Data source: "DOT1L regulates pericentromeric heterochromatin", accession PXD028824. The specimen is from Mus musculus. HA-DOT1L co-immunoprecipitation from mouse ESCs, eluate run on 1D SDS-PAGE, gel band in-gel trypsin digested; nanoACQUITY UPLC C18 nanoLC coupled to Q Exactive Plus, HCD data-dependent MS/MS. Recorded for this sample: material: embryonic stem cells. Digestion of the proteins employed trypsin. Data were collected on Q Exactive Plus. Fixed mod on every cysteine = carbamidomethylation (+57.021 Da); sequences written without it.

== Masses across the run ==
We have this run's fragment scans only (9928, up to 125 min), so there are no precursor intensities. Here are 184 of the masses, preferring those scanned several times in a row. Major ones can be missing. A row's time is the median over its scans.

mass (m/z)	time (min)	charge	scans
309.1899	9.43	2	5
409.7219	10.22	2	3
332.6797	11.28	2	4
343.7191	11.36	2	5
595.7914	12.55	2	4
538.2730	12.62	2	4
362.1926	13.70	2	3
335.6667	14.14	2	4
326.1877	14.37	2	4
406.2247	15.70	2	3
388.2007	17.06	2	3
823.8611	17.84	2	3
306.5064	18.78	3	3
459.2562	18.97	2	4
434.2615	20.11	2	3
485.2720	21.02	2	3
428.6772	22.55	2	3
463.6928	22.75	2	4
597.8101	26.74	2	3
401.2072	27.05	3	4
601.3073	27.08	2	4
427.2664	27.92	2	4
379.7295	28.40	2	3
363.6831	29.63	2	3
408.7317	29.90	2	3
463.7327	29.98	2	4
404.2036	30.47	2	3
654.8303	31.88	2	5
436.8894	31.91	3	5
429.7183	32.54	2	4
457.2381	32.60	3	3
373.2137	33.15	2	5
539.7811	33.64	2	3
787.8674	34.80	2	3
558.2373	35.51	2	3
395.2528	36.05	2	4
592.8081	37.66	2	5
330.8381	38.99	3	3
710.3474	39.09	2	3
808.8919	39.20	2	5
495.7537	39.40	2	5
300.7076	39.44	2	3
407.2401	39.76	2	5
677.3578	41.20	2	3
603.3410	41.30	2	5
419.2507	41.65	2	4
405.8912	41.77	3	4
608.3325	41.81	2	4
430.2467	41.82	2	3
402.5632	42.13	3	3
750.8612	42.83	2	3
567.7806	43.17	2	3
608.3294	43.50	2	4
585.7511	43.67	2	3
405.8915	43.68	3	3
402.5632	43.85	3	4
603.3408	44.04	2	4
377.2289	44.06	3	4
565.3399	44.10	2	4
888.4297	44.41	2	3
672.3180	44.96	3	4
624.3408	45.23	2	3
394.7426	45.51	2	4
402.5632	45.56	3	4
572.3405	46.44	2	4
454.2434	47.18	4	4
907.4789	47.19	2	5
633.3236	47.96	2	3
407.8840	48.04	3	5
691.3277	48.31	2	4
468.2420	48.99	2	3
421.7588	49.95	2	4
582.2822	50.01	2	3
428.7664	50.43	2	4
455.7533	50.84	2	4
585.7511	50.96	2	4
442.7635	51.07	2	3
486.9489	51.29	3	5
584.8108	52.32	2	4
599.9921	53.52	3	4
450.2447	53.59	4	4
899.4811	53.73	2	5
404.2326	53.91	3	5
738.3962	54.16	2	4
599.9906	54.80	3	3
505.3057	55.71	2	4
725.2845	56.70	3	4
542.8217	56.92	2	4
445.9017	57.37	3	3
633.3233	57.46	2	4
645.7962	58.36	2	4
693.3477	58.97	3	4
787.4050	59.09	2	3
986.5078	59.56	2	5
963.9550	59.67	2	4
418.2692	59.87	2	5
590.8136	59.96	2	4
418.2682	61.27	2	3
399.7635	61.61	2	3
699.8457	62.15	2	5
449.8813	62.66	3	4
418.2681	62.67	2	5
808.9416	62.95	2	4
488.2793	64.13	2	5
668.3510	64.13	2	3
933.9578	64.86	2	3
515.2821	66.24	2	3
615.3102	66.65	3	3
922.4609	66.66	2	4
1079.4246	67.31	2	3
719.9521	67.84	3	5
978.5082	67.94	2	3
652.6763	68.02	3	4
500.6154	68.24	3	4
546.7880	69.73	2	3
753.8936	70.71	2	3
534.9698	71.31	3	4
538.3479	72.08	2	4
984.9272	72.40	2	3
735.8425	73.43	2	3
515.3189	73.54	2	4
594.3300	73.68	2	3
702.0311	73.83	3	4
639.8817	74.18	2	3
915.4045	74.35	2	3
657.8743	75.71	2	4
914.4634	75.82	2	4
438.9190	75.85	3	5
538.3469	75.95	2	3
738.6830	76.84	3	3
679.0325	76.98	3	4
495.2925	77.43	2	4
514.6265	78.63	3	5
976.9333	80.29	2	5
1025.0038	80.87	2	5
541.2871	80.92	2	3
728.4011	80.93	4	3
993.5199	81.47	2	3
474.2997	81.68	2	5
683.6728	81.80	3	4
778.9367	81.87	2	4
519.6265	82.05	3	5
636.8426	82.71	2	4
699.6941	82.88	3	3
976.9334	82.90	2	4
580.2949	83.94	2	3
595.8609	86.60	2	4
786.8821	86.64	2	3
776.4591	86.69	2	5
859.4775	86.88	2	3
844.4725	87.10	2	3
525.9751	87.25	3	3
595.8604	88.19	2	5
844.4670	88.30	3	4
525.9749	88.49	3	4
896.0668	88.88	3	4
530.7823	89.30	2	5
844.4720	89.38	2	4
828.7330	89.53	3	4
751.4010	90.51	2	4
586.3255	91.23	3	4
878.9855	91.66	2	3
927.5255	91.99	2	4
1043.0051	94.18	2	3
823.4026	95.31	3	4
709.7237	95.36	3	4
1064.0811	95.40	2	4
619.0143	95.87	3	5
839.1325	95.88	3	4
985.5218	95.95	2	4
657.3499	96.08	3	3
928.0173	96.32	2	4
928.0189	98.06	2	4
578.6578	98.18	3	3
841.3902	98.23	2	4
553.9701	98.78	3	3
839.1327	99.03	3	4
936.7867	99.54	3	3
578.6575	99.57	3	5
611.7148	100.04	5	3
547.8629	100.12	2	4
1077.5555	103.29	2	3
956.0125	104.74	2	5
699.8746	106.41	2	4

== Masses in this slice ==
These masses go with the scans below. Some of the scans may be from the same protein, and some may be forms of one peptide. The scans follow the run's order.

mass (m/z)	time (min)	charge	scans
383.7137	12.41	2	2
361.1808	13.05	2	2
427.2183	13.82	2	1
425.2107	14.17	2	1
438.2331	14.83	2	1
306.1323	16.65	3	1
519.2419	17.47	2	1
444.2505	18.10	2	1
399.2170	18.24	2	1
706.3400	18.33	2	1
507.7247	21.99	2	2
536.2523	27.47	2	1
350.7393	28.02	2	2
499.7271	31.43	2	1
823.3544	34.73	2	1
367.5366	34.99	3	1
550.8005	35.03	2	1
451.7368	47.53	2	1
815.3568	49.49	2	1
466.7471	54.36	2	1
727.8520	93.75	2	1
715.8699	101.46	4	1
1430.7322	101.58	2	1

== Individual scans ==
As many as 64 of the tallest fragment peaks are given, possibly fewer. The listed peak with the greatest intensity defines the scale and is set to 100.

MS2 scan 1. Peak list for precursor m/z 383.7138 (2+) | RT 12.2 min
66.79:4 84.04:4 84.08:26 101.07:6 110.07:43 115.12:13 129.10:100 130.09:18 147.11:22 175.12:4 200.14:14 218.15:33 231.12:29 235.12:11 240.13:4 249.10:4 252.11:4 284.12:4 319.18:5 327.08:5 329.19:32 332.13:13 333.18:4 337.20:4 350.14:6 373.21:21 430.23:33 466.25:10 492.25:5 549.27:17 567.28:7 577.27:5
Marked peaks:
84.08: Imm-K-NH3
110.07: Imm-H
129.10: y1-H2O
130.09: y1-NH3
147.11: y1
200.14: b2
218.15: y2
284.12: int. PDA
319.18: b3-H2O
333.18: y3
337.20: b3
350.14: int. HPD
430.23: y4
549.27: b5
567.28: y5
Leading candidate: AKHPDAK, near certain, 99%

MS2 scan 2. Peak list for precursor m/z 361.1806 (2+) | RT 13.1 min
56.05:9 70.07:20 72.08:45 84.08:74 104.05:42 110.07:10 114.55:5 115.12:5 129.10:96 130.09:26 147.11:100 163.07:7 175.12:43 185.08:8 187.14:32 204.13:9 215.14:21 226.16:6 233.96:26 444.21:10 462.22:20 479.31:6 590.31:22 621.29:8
Marked peaks: -
Leading candidate: none found

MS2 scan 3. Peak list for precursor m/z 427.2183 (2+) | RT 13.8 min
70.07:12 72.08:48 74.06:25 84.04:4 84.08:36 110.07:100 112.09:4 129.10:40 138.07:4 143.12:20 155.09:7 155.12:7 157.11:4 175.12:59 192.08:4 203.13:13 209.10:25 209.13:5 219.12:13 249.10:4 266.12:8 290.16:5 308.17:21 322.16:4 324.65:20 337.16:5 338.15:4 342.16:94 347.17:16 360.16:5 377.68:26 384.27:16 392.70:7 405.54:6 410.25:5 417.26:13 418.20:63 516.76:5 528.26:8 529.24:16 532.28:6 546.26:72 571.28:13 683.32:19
Marked peaks:
72.08: Imm-V
84.04: Imm-Q-NH3
110.07: Imm-H
112.09: Imm-R-NH3
143.12: a2
157.11: y1-H2O
175.12: y1
209.10: int. AH
266.12: int. HQ
290.16: b3-H2O
308.17: b3
337.16: int. AHQ
342.16: y6 2+
347.17: y3
377.68: y7 2+
418.20: y4
528.26: y5-H2O
529.24: y5-NH3
546.26: y5
683.32: y6
Leading candidate: VAHQAGDR, near certain, 99%

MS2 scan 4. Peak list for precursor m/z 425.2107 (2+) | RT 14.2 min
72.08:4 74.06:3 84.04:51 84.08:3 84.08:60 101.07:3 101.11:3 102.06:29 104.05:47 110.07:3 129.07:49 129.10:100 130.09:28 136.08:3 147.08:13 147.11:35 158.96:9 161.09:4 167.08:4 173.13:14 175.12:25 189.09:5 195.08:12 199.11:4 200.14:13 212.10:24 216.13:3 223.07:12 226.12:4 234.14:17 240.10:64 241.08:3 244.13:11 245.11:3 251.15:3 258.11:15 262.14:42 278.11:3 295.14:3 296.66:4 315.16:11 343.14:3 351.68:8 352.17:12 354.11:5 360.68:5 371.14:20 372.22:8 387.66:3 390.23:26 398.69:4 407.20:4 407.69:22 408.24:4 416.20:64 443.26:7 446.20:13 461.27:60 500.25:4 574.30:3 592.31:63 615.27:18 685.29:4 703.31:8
Marked peaks:
84.04: Imm-E-H2O
84.08: Imm-K-NH3
101.07: Imm-Q
101.11: Imm-K
102.06: a1
104.05: Imm-M
129.10: y1-H2O
130.09: y1-NH3
147.11: y1
200.14: int. AK
240.10: b2-H2O
241.08: b2-NH3
244.13: y2-H2O
245.11: y2-NH3
258.11: b2
262.14: y2
296.66: y5 2+
315.16: int. AKD
351.68: y6-H2O 2+
352.17: y6-NH3 2+
360.68: y6 2+
371.14: b3-H2O
372.22: y3-H2O
390.23: y3
416.20: precursor-H2O 2+
443.26: y4-H2O
446.20: int. MAKD
461.27: y4
574.30: y5-H2O
592.31: y5
685.29: b6-H2O
703.31: b6
Leading candidate: EQMAKDK, near certain, 99%

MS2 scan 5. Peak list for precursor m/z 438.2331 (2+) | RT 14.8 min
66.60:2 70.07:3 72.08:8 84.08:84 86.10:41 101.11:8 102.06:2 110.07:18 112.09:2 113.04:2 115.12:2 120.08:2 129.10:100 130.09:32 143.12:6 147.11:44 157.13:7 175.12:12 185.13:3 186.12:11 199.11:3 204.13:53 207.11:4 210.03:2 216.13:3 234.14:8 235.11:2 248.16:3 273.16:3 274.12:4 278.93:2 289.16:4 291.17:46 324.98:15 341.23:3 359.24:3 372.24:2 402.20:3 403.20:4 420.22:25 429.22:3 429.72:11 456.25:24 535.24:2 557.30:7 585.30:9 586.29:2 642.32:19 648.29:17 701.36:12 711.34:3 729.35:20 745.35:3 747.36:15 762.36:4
Marked peaks:
84.08: Imm-K-NH3
86.10: Imm-L/I
101.11: Imm-K
102.06: Imm-E
112.09: Imm-R-NH3
129.10: y1-H2O
130.09: y1-NH3
147.11: y1
157.13: a2
185.13: b2
216.13: y2-H2O
234.14: y2
273.16: y3-H2O
291.17: y3
341.23: b3
402.20: y4-H2O
429.22: precursor-H2O 2+
429.72: precursor-NH3 2+
456.25: b4
535.24: y5
557.30: a5
585.30: b5
642.32: b6
701.36: a7
711.34: b7-H2O
729.35: b7
745.35: y7-NH3
Leading candidate: IARDEGSK, near certain, 99%

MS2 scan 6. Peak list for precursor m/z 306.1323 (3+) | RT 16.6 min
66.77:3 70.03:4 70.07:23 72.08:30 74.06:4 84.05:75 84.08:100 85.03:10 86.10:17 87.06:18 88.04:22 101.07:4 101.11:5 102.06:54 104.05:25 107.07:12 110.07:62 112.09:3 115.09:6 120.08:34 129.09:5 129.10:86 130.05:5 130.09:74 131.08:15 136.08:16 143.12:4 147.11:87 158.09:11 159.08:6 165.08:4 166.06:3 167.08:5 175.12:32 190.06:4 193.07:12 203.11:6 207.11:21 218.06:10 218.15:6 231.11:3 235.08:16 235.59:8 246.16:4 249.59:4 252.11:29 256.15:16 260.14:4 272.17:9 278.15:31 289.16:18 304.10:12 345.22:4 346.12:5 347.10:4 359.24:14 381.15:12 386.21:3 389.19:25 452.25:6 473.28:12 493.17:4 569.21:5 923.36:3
Marked peaks:
74.06: y1 2+
84.05: Imm-E-H2O
84.08: Imm-K-NH3
87.06: a1
101.11: Imm-K
102.06: Imm-E
104.05: Imm-M
110.07: Imm-H
129.10: y1-H2O
130.09: y1-NH3
147.11: y1
235.08: b2-NH3
252.11: b2
260.14: y2-H2O
278.15: y2
381.15: b3
389.19: y3-H2O
493.17: b4-NH3
Leading candidate: NHEEEMK, likely, 75%

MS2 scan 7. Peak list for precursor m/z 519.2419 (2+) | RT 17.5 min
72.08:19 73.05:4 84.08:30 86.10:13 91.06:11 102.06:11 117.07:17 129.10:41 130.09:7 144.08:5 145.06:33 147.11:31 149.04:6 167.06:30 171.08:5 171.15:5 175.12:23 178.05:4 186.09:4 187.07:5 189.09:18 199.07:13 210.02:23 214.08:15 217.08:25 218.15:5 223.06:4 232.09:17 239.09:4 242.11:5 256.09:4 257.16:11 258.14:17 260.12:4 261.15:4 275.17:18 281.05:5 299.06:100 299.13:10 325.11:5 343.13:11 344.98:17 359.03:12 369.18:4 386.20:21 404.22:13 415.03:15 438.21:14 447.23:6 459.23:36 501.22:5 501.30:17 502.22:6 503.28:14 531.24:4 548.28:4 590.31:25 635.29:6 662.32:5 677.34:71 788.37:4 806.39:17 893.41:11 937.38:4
Marked peaks:
72.08: Imm-V
84.08: Imm-K-NH3
102.06: Imm-E
117.07: a2
129.10: y1-H2O
130.09: y1-NH3
145.06: b2
147.11: y1
214.08: b3-H2O
232.09: b3
257.16: y2-H2O
258.14: y2-NH3
275.17: y2
343.13: b4-H2O
386.20: y3-H2O
438.21: y8-H2O 2+
503.28: y4
590.31: y5
677.34: y6
788.37: y7-H2O
806.39: y7
893.41: y8
Leading candidate: SGSESSVEQK, near certain, 99%

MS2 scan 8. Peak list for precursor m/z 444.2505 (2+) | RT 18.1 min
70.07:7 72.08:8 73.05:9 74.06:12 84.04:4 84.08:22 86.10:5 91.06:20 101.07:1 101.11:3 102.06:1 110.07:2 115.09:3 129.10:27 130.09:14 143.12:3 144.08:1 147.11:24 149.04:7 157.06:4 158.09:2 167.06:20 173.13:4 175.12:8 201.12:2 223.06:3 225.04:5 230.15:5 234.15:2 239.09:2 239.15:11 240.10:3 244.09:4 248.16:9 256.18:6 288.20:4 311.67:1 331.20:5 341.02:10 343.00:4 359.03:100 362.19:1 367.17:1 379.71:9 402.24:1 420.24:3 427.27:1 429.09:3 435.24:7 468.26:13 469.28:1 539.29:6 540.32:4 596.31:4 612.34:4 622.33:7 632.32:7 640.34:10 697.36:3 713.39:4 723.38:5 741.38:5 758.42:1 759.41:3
Marked peaks:
70.07: Imm-P
72.08: Imm-V
74.06: Imm-T
84.08: Imm-K-NH3
101.11: Imm-K
129.10: y1-H2O
130.09: y1-NH3
147.11: y1
230.15: y2-H2O
239.15: b2-NH3
248.16: y2
256.18: b2
311.67: b6-H2O 2+
331.20: y3-H2O
362.19: b7-H2O 2+
402.24: y4-H2O
420.24: y4
435.24: precursor-H2O 2+
468.26: b4
539.29: b5
612.34: a6
622.33: b6-H2O
632.32: y6
640.34: b6
713.39: a7
723.38: b7-H2O
741.38: b7
Leading candidate: VRPDATTK, near certain, 99%

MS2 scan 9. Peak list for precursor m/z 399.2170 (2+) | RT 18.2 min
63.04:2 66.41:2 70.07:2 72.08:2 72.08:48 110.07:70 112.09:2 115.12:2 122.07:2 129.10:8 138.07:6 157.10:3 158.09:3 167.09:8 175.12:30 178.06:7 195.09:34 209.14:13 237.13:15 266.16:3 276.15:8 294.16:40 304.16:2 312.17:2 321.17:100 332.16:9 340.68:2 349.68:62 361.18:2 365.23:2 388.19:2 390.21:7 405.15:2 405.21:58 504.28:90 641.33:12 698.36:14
Marked peaks:
72.08: Imm-V
110.07: Imm-H
112.09: Imm-R-NH3
129.10: a2
157.10: b2
158.09: y1-NH3
167.09: int. GH-CO
175.12: y1
195.09: int. GH
209.14: int. HV-CO
237.13: int. HV
266.16: a3
276.15: b3-H2O
294.16: b3
304.16: y2
312.17: y5-H2O 2+
321.17: y5 2+
340.68: y6-H2O 2+
349.68: y6 2+
388.19: y3-NH3
390.21: precursor-H2O 2+
405.21: y3
504.28: y4
641.33: y5
698.36: y6
Leading candidate: VGHVTER, near certain, 99%

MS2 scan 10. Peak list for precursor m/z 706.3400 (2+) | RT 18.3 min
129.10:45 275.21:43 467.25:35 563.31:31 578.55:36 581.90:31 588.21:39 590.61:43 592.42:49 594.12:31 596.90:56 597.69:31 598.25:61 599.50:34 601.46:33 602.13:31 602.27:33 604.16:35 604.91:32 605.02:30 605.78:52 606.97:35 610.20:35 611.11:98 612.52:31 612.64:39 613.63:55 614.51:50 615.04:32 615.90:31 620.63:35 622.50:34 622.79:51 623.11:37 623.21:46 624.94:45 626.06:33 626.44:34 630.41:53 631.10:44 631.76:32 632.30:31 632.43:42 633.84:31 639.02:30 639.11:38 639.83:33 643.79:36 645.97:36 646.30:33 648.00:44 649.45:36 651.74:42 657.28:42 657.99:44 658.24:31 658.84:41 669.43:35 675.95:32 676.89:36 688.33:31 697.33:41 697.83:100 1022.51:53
Marked peaks:
129.10: y1-H2O
275.21: y2
697.33: precursor-H2O 2+
697.83: precursor-NH3 2+
1022.51: y8
Leading candidate: QSSSPYEDKDKK, toss-up, 60%

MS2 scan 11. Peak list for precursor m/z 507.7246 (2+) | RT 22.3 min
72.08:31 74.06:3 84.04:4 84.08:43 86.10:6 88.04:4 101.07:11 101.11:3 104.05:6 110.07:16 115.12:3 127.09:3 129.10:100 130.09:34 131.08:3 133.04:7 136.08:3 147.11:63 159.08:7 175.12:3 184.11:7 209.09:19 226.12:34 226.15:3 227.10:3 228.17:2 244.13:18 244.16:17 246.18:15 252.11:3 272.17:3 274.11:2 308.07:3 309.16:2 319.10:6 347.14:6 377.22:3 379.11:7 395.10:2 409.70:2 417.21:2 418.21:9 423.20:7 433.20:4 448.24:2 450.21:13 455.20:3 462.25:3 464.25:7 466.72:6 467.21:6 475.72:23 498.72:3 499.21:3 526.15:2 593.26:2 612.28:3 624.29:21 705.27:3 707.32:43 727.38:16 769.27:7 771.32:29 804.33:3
Marked peaks:
72.08: Imm-V
84.08: Imm-K-NH3
88.04: a1
101.11: Imm-K
104.05: Imm-M
129.10: y1-H2O
130.09: y1-NH3
133.04: Imm-C(cam)
147.11: y1
226.12: b2-H2O
227.10: b2-NH3
228.17: y2-H2O
244.13: b2
246.18: y2
308.07: int. M[Oxidation]C
377.22: y3
379.11: int. CSM
395.10: int. M[Oxidation]CS
418.21: y7-CH4SO 2+
450.21: y7 2+
464.25: y4
475.72: precursor-CH4SO 2+
498.72: precursor-H2O 2+
499.21: precursor-NH3 2+
526.15: int. M[Oxidation]CSM
624.29: y5
705.27: b6-CH4SO
707.32: y6-CH4SO
769.27: b6
771.32: y6
Leading candidate: DKM[Oxidation]CSMVK, near certain, 99%

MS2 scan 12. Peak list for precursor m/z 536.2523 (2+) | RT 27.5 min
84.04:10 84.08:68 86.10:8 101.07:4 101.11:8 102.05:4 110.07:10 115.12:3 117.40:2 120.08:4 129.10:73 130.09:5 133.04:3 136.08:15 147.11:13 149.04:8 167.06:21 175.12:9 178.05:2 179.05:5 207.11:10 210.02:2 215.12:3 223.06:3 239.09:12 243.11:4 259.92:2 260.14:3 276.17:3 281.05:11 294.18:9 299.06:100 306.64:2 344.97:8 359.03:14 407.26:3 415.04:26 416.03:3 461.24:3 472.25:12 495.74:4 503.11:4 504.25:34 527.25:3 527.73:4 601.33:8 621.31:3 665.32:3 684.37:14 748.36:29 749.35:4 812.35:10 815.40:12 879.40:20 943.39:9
Marked peaks:
84.04: Imm-E-H2O
84.08: Imm-K-NH3
86.10: Imm-L/I
101.11: a1
102.05: Imm-E
175.12: y1
243.11: b2-NH3
260.14: b2
276.17: y2
504.25: precursor-CH4SO 2+
527.25: precursor-H2O 2+
527.73: precursor-NH3 2+
601.33: y5-CH4SO
665.32: y5
748.36: y6-CH4SO
812.35: y6
879.40: y7-CH4SO
943.39: y7
Leading candidate: KMM[Oxidation]EIM[Oxidation]TR, very likely, 90%

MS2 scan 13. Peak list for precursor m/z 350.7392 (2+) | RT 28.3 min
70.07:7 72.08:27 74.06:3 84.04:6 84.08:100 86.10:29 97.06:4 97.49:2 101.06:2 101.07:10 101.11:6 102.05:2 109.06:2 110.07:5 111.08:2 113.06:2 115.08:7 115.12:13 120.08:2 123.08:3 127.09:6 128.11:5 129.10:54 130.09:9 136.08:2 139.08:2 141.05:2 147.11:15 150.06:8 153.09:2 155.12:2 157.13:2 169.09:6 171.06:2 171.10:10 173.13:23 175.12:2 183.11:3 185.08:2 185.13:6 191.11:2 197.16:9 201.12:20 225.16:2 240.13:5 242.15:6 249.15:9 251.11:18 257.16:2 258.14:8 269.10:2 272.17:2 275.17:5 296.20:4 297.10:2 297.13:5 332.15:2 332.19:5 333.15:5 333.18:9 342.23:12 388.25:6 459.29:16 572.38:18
Marked peaks: -
Leading candidate: no confident match

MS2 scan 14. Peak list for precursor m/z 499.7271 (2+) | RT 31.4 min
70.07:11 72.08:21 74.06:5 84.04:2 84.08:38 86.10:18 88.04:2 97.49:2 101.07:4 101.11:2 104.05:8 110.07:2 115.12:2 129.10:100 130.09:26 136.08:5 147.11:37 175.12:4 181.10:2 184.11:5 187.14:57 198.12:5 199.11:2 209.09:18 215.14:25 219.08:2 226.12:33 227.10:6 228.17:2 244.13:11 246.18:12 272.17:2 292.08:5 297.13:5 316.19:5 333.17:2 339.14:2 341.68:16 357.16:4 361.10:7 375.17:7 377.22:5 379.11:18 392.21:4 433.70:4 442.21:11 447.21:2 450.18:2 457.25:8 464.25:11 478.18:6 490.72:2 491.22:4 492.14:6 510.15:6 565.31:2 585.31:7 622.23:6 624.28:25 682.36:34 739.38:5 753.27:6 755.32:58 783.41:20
Relative to scan 11, the neutral mass is about 16.00 Da lighter. The peaks in common include that scan's b2, y1, y2, y3, y4 and y5. Moved by the same mass, divided by the ion's charge: that scan's b6 to 753.27, y6 to 755.32, y7 2+ to 442.21.
Marked peaks:
72.08: Imm-V
84.08: Imm-K-NH3
88.04: a1
101.11: Imm-K
104.05: Imm-M
129.10: y1-H2O
130.09: y1-NH3
147.11: y1
226.12: b2-H2O
227.10: b2-NH3
228.17: y2-H2O
244.13: b2
246.18: y2
357.16: b3-H2O
361.10: int. MCS-H2O
375.17: b3
377.22: y3
379.11: int. MCS
433.70: y7-NH3 2+
442.21: y7 2+
464.25: y4
478.18: int. CSMV
490.72: precursor-H2O 2+
491.22: precursor-NH3 2+
510.15: int. MCSM
622.23: b5
624.28: y5
753.27: b6
755.32: y6
Leading candidate: DKMCSMVK, near certain, 99%

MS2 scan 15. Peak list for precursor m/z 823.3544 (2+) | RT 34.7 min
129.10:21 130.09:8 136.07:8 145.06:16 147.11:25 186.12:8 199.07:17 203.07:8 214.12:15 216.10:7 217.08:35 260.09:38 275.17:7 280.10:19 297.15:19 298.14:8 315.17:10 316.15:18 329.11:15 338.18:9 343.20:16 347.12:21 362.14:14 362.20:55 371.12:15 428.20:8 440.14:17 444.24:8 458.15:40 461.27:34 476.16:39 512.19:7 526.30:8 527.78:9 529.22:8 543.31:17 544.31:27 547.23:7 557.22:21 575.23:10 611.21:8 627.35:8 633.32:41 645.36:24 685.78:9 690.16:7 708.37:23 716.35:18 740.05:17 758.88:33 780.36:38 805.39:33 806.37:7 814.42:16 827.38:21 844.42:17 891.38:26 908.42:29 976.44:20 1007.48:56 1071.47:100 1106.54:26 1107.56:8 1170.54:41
Marked peaks:
129.10: y1-H2O
130.09: y1-NH3
136.07: Imm-Y
145.06: b2
147.11: y1
199.07: int. SE-H2O
203.07: int. DS
216.10: int. SQ
217.08: int. SE
260.09: b3
275.17: y2
297.15: int. VSQ-H2O
298.14: int. SEV-H2O
315.17: int. VSQ
316.15: int. SEV
329.11: b4-H2O
347.12: b4
362.20: y3
444.24: y4-NH3
458.15: b5-H2O
461.27: y4
476.16: b5
547.23: a6
557.22: b6-H2O
575.23: b6
633.32: y6
716.35: y7-CH4SO
780.36: y7
844.42: y8-CH4SO
891.38: y8-NH3
908.42: y8
1007.48: y9-CH4SO
1071.47: y9
1106.54: y10-CH4SO
1170.54: y10
Leading candidate: SGDSEVYQM[Oxidation]GDVSQK, near certain, 99%

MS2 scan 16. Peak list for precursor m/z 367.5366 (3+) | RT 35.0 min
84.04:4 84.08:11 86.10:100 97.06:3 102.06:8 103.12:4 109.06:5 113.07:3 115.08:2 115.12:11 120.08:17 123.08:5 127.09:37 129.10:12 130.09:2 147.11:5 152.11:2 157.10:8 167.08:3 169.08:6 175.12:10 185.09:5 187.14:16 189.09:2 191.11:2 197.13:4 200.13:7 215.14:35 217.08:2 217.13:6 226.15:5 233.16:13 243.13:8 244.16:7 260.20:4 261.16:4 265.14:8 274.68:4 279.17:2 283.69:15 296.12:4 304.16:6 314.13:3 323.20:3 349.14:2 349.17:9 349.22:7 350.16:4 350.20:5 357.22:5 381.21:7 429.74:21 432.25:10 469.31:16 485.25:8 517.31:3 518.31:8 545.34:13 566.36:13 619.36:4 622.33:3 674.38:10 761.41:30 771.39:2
Marked peaks:
84.04: Imm-E-H2O
84.08: Imm-K-NH3
86.10: Imm-L/I
102.06: Imm-E
157.10: int. PS-CO
167.08: int. PS-H2O
175.12: y1
185.09: int. PS
189.09: int. SE-CO
215.14: a2
217.08: int. SE
243.13: b2
296.12: int. EPS-H2O
304.16: y2
314.13: int. EPS
381.21: y6 2+
429.74: y7 2+
432.25: y3
485.25: y8-H2O 2+
545.34: y4
674.38: y5
761.41: y6
Leading candidate: LEPSELKER, near certain, 99%

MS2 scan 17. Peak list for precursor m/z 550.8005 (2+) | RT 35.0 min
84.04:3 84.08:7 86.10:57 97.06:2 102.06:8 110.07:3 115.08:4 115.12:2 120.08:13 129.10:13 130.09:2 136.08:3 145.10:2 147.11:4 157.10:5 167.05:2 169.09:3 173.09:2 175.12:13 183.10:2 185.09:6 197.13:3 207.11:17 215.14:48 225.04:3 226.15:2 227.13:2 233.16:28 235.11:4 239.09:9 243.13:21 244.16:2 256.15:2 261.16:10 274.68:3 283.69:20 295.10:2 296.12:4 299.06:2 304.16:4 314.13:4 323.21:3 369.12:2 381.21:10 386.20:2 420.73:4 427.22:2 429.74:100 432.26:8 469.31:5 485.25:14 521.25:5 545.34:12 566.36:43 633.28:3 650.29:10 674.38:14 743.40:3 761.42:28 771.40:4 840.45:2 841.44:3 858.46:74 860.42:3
Same neutral mass as scan 16, in a different charge state and at about the same time. Recurring here: scan 16's y1, y2, y3, y4, y5, y6, y6 2+ and y7 2+.
Marked peaks:
84.04: Imm-E-H2O
84.08: Imm-K-NH3
86.10: Imm-L/I
102.06: Imm-E
157.10: int. PS-CO
175.12: y1
185.09: int. PS
215.14: a2
243.13: b2
296.12: int. EPS-H2O
304.16: y2
314.13: int. EPS
381.21: y6 2+
420.73: y7-H2O 2+
427.22: b4
429.74: y7 2+
432.26: y3
485.25: y8-H2O 2+
545.34: y4
674.38: y5
743.40: y6-H2O
761.42: y6
840.45: y7-H2O
841.44: y7-NH3
858.46: y7
Leading candidate: LEPSELKER, near certain, 99%

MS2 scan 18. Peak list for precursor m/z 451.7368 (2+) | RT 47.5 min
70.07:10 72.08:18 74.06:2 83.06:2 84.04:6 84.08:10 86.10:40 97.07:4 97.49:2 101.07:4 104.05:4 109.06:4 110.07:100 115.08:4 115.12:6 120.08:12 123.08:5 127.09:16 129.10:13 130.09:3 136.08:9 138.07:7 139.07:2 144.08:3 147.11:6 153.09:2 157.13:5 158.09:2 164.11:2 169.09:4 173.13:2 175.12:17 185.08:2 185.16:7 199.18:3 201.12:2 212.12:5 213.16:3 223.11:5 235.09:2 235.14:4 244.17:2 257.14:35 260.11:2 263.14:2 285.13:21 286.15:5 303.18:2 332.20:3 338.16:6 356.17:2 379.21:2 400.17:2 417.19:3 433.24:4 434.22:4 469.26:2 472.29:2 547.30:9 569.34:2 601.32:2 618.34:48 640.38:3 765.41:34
Marked peaks:
70.07: Imm-P
84.04: Imm-Q-NH3
101.07: Imm-Q
110.07: Imm-H
120.08: Imm-F
158.09: y1-NH3
175.12: y1
257.14: a2
285.13: b2
356.17: b6-NH3 2+
601.32: y5-NH3
618.34: y5
765.41: y6
Leading candidate: HFQPFAR, likely, 80%

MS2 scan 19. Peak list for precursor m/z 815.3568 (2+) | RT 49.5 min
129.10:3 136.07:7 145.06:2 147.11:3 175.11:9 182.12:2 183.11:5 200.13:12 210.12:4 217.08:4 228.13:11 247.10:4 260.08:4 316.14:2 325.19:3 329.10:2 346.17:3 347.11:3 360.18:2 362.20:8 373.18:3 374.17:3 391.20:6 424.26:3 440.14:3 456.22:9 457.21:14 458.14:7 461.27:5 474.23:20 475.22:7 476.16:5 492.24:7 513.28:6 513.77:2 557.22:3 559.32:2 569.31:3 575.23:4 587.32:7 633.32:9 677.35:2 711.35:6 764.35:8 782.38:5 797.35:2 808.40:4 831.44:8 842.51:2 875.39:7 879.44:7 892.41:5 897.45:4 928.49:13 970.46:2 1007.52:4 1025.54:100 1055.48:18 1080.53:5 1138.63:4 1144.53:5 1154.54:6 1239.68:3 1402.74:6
Compared with scan 15, the neutral mass is about 16.00 Da lighter. Shared peaks include that scan's b5, b6, y3, y4 and y6. Moved by the same mass: that scan's y7 to 764.35, y8 to 892.41, y9 to 1055.48, y10 to 1154.54.
Marked peaks:
362.20: y3
374.17: y7-NH3 2+
458.14: b5-H2O
461.27: y4
476.16: b5
557.22: b6-H2O
575.23: b6
633.32: y6
764.35: y7
875.39: y8-NH3
892.41: y8
1055.48: y9
1154.54: y10
Leading candidate: SGDSEVYQMGDVSQK, near certain, 99%

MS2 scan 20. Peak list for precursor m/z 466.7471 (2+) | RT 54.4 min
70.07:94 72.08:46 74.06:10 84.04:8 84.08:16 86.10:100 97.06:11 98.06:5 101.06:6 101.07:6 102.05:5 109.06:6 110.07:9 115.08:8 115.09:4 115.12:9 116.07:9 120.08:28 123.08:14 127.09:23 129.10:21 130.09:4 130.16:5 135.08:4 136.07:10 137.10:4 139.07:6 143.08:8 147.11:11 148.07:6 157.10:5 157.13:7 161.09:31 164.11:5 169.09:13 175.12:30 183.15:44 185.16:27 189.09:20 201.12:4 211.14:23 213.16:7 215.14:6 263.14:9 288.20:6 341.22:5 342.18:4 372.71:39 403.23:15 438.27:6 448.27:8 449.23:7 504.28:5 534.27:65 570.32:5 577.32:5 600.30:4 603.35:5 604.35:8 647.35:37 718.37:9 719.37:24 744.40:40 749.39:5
Marked peaks:
70.07: Imm-P
74.06: a1
86.10: Imm-L/I
161.09: a2
175.12: y1
183.15: int. PL-CO
189.09: b2
211.14: int. PL
342.18: int. PLM
372.71: y6 2+
403.23: y3
534.27: y4
647.35: y5
744.40: y6
Leading candidate: TSPLMLDR, near certain, 99%

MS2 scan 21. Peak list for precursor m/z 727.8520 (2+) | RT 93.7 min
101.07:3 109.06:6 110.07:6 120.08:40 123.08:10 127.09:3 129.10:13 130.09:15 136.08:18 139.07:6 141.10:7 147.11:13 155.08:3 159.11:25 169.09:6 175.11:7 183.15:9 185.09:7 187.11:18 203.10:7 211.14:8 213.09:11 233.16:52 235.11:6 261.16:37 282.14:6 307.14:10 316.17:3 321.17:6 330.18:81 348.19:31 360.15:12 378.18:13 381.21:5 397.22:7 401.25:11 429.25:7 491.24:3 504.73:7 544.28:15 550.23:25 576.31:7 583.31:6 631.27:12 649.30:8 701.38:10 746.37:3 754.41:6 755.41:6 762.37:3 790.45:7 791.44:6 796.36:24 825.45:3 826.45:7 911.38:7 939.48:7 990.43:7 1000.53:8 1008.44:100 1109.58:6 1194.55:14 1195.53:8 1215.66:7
Marked peaks:
120.08: Imm-F
129.10: y1-H2O
130.09: y1-NH3
147.11: y1
159.11: int. SV-CO
185.09: int. PD-CO
187.11: int. SV
213.09: int. PD
233.16: a2
235.11: int. FS
261.16: b2
307.14: y2
330.18: b3-H2O
348.19: b3
360.15: int. PDF
378.18: y3
429.25: b4-H2O
504.73: y9 2+
550.23: y5
631.27: int. PDFVGD
649.30: y6
796.36: y7
911.38: y8
990.43: y9-H2O
1008.44: y9
1194.55: y11
Leading candidate: LFSVPDFVGDACK, near certain, 99%

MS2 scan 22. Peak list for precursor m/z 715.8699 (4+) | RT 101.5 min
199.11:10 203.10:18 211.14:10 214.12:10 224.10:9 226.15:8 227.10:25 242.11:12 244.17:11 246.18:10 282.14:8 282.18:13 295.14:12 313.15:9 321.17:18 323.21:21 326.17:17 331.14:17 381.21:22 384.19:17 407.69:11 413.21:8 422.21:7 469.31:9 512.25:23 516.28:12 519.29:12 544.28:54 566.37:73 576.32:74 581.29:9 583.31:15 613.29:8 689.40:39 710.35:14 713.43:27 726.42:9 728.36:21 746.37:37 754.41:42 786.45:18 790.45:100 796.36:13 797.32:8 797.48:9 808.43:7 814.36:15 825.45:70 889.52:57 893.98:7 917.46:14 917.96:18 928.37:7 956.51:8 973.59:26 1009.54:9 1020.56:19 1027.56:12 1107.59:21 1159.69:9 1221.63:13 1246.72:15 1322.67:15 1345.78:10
Marked peaks:
203.10: b2
224.10: int. PGS-H2O
242.11: int. PGS
246.18: y2
282.14: b3-H2O
282.18: int. PLA
313.15: int. APGS
331.14: int. LGC
381.21: int. PPSV
384.19: int. PGSAA
512.25: int. PGSAAQ
519.29: y4
544.28: int. PPSVY
576.32: y5
583.31: b6
689.40: y6
728.36: b7-H2O
746.37: b7
790.45: y7
889.52: y8
917.46: y18 2+
917.96: y18 2+ iso1
956.51: b9
1020.56: y9
1107.59: y10
1221.63: y11
1322.67: y12
Leading candidate: TTPPSVYPLAPGSAAQTNSMVTLGCLVK, near certain, 99%

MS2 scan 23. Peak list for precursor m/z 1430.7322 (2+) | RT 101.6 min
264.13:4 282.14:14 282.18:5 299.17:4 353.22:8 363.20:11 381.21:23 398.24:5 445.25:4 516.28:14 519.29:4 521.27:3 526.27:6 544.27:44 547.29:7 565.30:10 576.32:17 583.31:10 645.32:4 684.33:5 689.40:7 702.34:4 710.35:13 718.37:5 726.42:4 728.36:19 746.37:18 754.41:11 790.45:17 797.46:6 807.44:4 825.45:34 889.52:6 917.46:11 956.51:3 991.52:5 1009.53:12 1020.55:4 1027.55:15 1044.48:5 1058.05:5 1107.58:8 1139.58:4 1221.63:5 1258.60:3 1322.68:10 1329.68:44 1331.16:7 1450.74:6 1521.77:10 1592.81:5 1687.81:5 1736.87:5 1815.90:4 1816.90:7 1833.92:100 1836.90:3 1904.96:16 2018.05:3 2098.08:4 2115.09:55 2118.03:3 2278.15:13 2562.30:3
The same neutral mass as scan 22, at another charge and at about the same time. The peaks in common include that scan's y6, y7, y8, y9, y10, y11, y12 and y18 2+.
Marked peaks:
282.14: b3-H2O
282.18: int. PLA
381.21: int. PPSV
445.25: int. YPLA
519.29: y4
544.27: int. PPSVY
565.30: b6-H2O
576.32: y5
583.31: b6
689.40: y6
718.37: a7
728.36: b7-H2O
746.37: b7
790.45: y7
889.52: y8
917.46: y18 2+
956.51: b9
1020.55: y9
1027.55: b10
1058.05: y21 2+
1107.58: y10
1139.58: y22 2+
1221.63: y11
1322.68: y12
1329.68: y26 2+
1450.74: y13
1521.77: y14
1592.81: y15
1736.87: y17
1815.90: y18-H2O
1816.90: y18-NH3
1833.92: y18
1904.96: y19
2115.09: y21
2278.15: y22
Leading candidate: TTPPSVYPLAPGSAAQTNSMVTLGCLVK, near certain, 99%

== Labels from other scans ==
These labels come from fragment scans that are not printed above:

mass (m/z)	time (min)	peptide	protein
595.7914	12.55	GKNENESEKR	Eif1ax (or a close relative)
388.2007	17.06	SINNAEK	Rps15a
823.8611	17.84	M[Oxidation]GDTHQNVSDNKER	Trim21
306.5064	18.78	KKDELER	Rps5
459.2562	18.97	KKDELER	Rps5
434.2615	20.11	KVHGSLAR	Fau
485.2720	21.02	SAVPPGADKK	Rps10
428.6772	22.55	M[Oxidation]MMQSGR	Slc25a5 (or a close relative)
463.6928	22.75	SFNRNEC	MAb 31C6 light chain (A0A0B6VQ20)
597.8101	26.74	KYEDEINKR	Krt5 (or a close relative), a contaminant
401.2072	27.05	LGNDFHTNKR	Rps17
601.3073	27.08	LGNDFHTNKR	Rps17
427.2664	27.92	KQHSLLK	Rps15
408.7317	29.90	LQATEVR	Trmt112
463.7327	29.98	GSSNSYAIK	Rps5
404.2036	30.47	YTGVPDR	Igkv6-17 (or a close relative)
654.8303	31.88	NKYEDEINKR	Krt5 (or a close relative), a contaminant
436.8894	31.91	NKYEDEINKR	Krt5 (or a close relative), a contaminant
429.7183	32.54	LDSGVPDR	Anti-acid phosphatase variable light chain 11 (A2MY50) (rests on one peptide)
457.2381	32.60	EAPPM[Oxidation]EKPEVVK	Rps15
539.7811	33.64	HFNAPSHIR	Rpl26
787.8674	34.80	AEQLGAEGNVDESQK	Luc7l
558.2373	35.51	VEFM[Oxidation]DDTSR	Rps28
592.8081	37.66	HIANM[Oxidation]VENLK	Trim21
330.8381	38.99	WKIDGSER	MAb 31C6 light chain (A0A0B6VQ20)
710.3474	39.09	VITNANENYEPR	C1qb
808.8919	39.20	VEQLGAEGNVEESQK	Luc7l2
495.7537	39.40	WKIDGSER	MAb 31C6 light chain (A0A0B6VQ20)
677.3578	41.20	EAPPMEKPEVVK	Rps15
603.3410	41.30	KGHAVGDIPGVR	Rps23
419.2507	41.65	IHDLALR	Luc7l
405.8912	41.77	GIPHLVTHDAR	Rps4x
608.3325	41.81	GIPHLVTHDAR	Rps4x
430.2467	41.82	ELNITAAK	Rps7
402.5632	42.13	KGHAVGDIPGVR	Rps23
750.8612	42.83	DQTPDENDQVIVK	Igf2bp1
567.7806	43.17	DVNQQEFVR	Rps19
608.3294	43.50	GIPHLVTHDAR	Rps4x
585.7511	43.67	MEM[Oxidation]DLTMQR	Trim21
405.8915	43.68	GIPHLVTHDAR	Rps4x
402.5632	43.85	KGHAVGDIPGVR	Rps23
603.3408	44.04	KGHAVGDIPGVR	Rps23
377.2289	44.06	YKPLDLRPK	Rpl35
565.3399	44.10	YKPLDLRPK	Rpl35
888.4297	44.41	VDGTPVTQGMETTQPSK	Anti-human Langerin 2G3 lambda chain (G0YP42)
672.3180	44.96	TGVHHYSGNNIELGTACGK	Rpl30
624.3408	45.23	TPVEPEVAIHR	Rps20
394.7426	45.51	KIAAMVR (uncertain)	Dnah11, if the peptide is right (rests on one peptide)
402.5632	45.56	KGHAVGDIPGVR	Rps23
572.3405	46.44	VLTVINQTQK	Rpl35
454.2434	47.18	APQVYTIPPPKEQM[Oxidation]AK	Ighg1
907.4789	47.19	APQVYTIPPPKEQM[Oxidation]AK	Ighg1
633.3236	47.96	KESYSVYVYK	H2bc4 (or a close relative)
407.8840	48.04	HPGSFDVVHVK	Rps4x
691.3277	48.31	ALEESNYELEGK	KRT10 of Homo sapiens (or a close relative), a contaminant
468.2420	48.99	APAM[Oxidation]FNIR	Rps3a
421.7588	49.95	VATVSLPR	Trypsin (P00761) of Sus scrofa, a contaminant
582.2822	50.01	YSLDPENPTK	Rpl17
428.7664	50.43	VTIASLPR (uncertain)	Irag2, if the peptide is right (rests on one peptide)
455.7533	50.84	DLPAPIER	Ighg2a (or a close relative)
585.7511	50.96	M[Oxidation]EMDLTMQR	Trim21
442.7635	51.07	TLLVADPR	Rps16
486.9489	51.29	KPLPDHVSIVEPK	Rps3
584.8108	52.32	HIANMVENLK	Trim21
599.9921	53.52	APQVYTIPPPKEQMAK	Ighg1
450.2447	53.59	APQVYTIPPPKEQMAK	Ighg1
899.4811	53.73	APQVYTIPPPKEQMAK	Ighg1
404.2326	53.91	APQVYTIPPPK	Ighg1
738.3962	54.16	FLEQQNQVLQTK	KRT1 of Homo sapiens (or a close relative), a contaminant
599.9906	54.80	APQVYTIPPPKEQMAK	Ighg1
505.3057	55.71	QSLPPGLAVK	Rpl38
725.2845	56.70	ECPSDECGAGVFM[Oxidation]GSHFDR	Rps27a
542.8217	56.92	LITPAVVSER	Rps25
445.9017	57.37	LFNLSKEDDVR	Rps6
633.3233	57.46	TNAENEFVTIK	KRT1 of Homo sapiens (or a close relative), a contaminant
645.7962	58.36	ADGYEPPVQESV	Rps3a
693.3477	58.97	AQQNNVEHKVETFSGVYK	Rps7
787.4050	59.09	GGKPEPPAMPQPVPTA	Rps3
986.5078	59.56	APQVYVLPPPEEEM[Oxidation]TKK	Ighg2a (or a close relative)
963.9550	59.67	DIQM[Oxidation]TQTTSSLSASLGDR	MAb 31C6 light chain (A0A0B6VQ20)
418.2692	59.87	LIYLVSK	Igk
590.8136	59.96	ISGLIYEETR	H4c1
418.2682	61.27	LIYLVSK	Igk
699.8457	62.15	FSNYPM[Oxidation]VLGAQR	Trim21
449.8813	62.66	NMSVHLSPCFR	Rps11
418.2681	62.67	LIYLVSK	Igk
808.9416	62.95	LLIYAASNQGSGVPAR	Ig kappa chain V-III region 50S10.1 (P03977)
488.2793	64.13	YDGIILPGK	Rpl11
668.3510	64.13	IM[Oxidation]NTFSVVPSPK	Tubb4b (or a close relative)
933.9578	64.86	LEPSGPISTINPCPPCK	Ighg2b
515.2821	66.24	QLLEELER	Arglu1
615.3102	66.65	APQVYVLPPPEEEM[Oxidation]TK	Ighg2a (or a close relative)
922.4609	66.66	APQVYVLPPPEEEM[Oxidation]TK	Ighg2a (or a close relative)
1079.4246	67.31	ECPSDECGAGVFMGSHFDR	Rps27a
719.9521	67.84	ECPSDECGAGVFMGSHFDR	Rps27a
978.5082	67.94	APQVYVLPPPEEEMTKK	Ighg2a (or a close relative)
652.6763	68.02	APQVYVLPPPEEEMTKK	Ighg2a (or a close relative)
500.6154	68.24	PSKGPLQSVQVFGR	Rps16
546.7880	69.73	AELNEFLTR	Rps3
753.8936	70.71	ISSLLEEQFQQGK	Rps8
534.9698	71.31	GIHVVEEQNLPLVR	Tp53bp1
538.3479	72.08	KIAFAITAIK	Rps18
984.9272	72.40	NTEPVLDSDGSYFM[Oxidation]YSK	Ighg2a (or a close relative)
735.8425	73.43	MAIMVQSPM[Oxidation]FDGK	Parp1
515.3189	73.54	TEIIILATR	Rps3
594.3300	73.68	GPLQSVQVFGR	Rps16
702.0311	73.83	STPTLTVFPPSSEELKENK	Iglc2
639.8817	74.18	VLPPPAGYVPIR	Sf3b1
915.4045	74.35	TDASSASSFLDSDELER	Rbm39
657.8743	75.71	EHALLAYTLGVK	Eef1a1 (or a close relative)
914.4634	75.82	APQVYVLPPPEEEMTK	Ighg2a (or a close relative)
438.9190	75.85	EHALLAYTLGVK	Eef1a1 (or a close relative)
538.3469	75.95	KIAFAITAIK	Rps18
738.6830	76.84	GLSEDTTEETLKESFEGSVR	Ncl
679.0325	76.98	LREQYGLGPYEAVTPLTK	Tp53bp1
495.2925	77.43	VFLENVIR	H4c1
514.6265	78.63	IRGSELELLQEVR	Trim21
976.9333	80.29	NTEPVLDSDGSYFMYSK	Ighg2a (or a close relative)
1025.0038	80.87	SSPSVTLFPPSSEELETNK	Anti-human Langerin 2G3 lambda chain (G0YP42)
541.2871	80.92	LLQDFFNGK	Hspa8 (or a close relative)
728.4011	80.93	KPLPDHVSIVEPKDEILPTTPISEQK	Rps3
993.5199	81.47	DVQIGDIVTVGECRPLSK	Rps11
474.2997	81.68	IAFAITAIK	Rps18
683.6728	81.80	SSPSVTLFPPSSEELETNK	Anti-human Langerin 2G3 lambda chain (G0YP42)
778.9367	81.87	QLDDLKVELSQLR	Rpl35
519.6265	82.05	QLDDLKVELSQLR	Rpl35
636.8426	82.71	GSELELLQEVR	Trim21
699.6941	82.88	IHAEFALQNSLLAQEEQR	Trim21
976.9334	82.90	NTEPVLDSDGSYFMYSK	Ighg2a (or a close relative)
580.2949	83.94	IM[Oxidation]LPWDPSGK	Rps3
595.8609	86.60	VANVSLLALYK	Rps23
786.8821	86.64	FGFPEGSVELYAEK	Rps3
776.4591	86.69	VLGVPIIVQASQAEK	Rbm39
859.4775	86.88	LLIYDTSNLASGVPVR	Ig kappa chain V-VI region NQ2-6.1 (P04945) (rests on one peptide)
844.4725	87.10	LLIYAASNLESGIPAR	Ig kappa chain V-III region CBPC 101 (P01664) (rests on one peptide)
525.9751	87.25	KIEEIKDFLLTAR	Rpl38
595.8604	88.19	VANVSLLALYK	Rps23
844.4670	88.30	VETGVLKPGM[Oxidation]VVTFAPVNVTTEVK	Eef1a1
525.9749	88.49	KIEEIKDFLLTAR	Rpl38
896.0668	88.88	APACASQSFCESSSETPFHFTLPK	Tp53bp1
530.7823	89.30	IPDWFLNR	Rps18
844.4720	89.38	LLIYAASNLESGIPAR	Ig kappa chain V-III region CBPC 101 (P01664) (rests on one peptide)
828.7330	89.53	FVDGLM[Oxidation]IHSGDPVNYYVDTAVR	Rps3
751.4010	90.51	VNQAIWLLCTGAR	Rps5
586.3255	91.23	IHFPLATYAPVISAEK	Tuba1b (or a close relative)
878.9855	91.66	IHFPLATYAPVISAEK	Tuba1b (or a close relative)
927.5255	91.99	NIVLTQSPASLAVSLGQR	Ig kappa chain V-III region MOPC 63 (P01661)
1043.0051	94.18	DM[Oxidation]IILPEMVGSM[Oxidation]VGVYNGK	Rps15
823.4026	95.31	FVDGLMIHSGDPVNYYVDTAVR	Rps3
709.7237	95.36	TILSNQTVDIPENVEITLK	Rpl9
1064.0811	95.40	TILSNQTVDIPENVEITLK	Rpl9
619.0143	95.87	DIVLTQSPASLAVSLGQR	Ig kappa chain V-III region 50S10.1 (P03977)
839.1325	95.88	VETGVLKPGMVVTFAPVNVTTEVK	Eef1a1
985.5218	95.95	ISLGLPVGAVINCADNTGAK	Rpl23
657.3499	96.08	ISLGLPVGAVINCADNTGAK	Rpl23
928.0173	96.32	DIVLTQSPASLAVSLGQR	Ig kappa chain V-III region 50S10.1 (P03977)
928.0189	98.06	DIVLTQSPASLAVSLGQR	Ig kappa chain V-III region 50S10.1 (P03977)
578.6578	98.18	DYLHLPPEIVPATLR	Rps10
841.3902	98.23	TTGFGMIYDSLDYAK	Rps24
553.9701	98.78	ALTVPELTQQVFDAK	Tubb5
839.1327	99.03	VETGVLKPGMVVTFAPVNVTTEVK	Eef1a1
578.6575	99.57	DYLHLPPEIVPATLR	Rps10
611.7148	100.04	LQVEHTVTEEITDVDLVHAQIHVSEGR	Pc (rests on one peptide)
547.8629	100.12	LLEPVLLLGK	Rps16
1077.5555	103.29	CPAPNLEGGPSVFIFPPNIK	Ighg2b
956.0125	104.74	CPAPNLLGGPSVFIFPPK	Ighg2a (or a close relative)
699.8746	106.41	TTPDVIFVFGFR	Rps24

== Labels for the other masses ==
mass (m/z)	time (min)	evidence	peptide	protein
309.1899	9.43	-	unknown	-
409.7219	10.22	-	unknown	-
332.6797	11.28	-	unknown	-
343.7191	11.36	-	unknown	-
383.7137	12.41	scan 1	AKHPDAK	Tfam
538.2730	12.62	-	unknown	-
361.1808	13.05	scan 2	unknown	-
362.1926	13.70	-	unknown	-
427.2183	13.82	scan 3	VAHQAGDR	Mvp
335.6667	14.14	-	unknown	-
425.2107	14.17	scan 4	EQMAKDK	Ighg1
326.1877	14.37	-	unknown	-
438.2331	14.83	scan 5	IARDEGSK	Slc25a5
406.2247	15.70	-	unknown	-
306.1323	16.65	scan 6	NHEEEMK (uncertain)	KRT10 of Homo sapiens (or a close relative), a contaminant, if the peptide is right
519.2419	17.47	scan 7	SGSESSVEQK	Srrm2
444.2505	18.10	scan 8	VRPDATTK	Ubtf
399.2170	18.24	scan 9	VGHVTER	Rbm39
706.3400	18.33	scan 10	QSSSPYEDKDKK (uncertain)	Srrm2, if the peptide is right
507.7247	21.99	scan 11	DKM[Oxidation]CSMVK	Rps3a
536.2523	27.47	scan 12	KMM[Oxidation]EIM[Oxidation]TR	Rps3a
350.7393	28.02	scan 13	unknown	-
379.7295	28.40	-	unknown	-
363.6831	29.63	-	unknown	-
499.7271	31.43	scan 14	DKMCSMVK	Rps3a
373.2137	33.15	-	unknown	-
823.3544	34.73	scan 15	SGDSEVYQM[Oxidation]GDVSQK	Ssbp1
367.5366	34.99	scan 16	LEPSELKER	Srrm2
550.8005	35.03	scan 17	LEPSELKER	Srrm2
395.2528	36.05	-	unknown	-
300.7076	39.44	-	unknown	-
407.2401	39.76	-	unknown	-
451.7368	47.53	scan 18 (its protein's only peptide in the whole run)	HFQPFAR (uncertain)	Rmnd5b, if the peptide is right (rests on one peptide)
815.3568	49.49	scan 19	SGDSEVYQMGDVSQK	Ssbp1
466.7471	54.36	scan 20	TSPLMLDR	Srrm2
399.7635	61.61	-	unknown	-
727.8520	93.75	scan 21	LFSVPDFVGDACK	Mvp
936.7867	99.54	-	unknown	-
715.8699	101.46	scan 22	TTPPSVYPLAPGSAAQTNSMVTLGCLVK	Ighg1
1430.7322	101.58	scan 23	TTPPSVYPLAPGSAAQTNSMVTLGCLVK	Ighg1

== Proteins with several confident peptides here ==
- Scans 3 and 21: 2 peptides of Major vault protein (Mvp, Q9EQK5). These scans cover residues 349-356 and 561-573 of its 861 residues.
- Scans 4, 22 and 23: 2 peptides of Ig gamma-1 chain C region secreted form (Ighg1, P01868). These scans cover residues 3-30 and 233-239 of its 324 residues.
- Scans 7, 16, 17 and 20: 3 peptides of Serine/arginine repetitive matrix protein 2 (Srrm2, Q8BTI8). These scans cover residues 1124-1132, 1473-1482 and 2350-2357 of its 2703 residues. Scan 10 may belong here too.
- Scans 11, 12 and 14: 2 peptides of Small ribosomal subunit protein eS1 (Rps3a, P97351). These scans cover residues 108-115 and 167-174 of its 264 residues.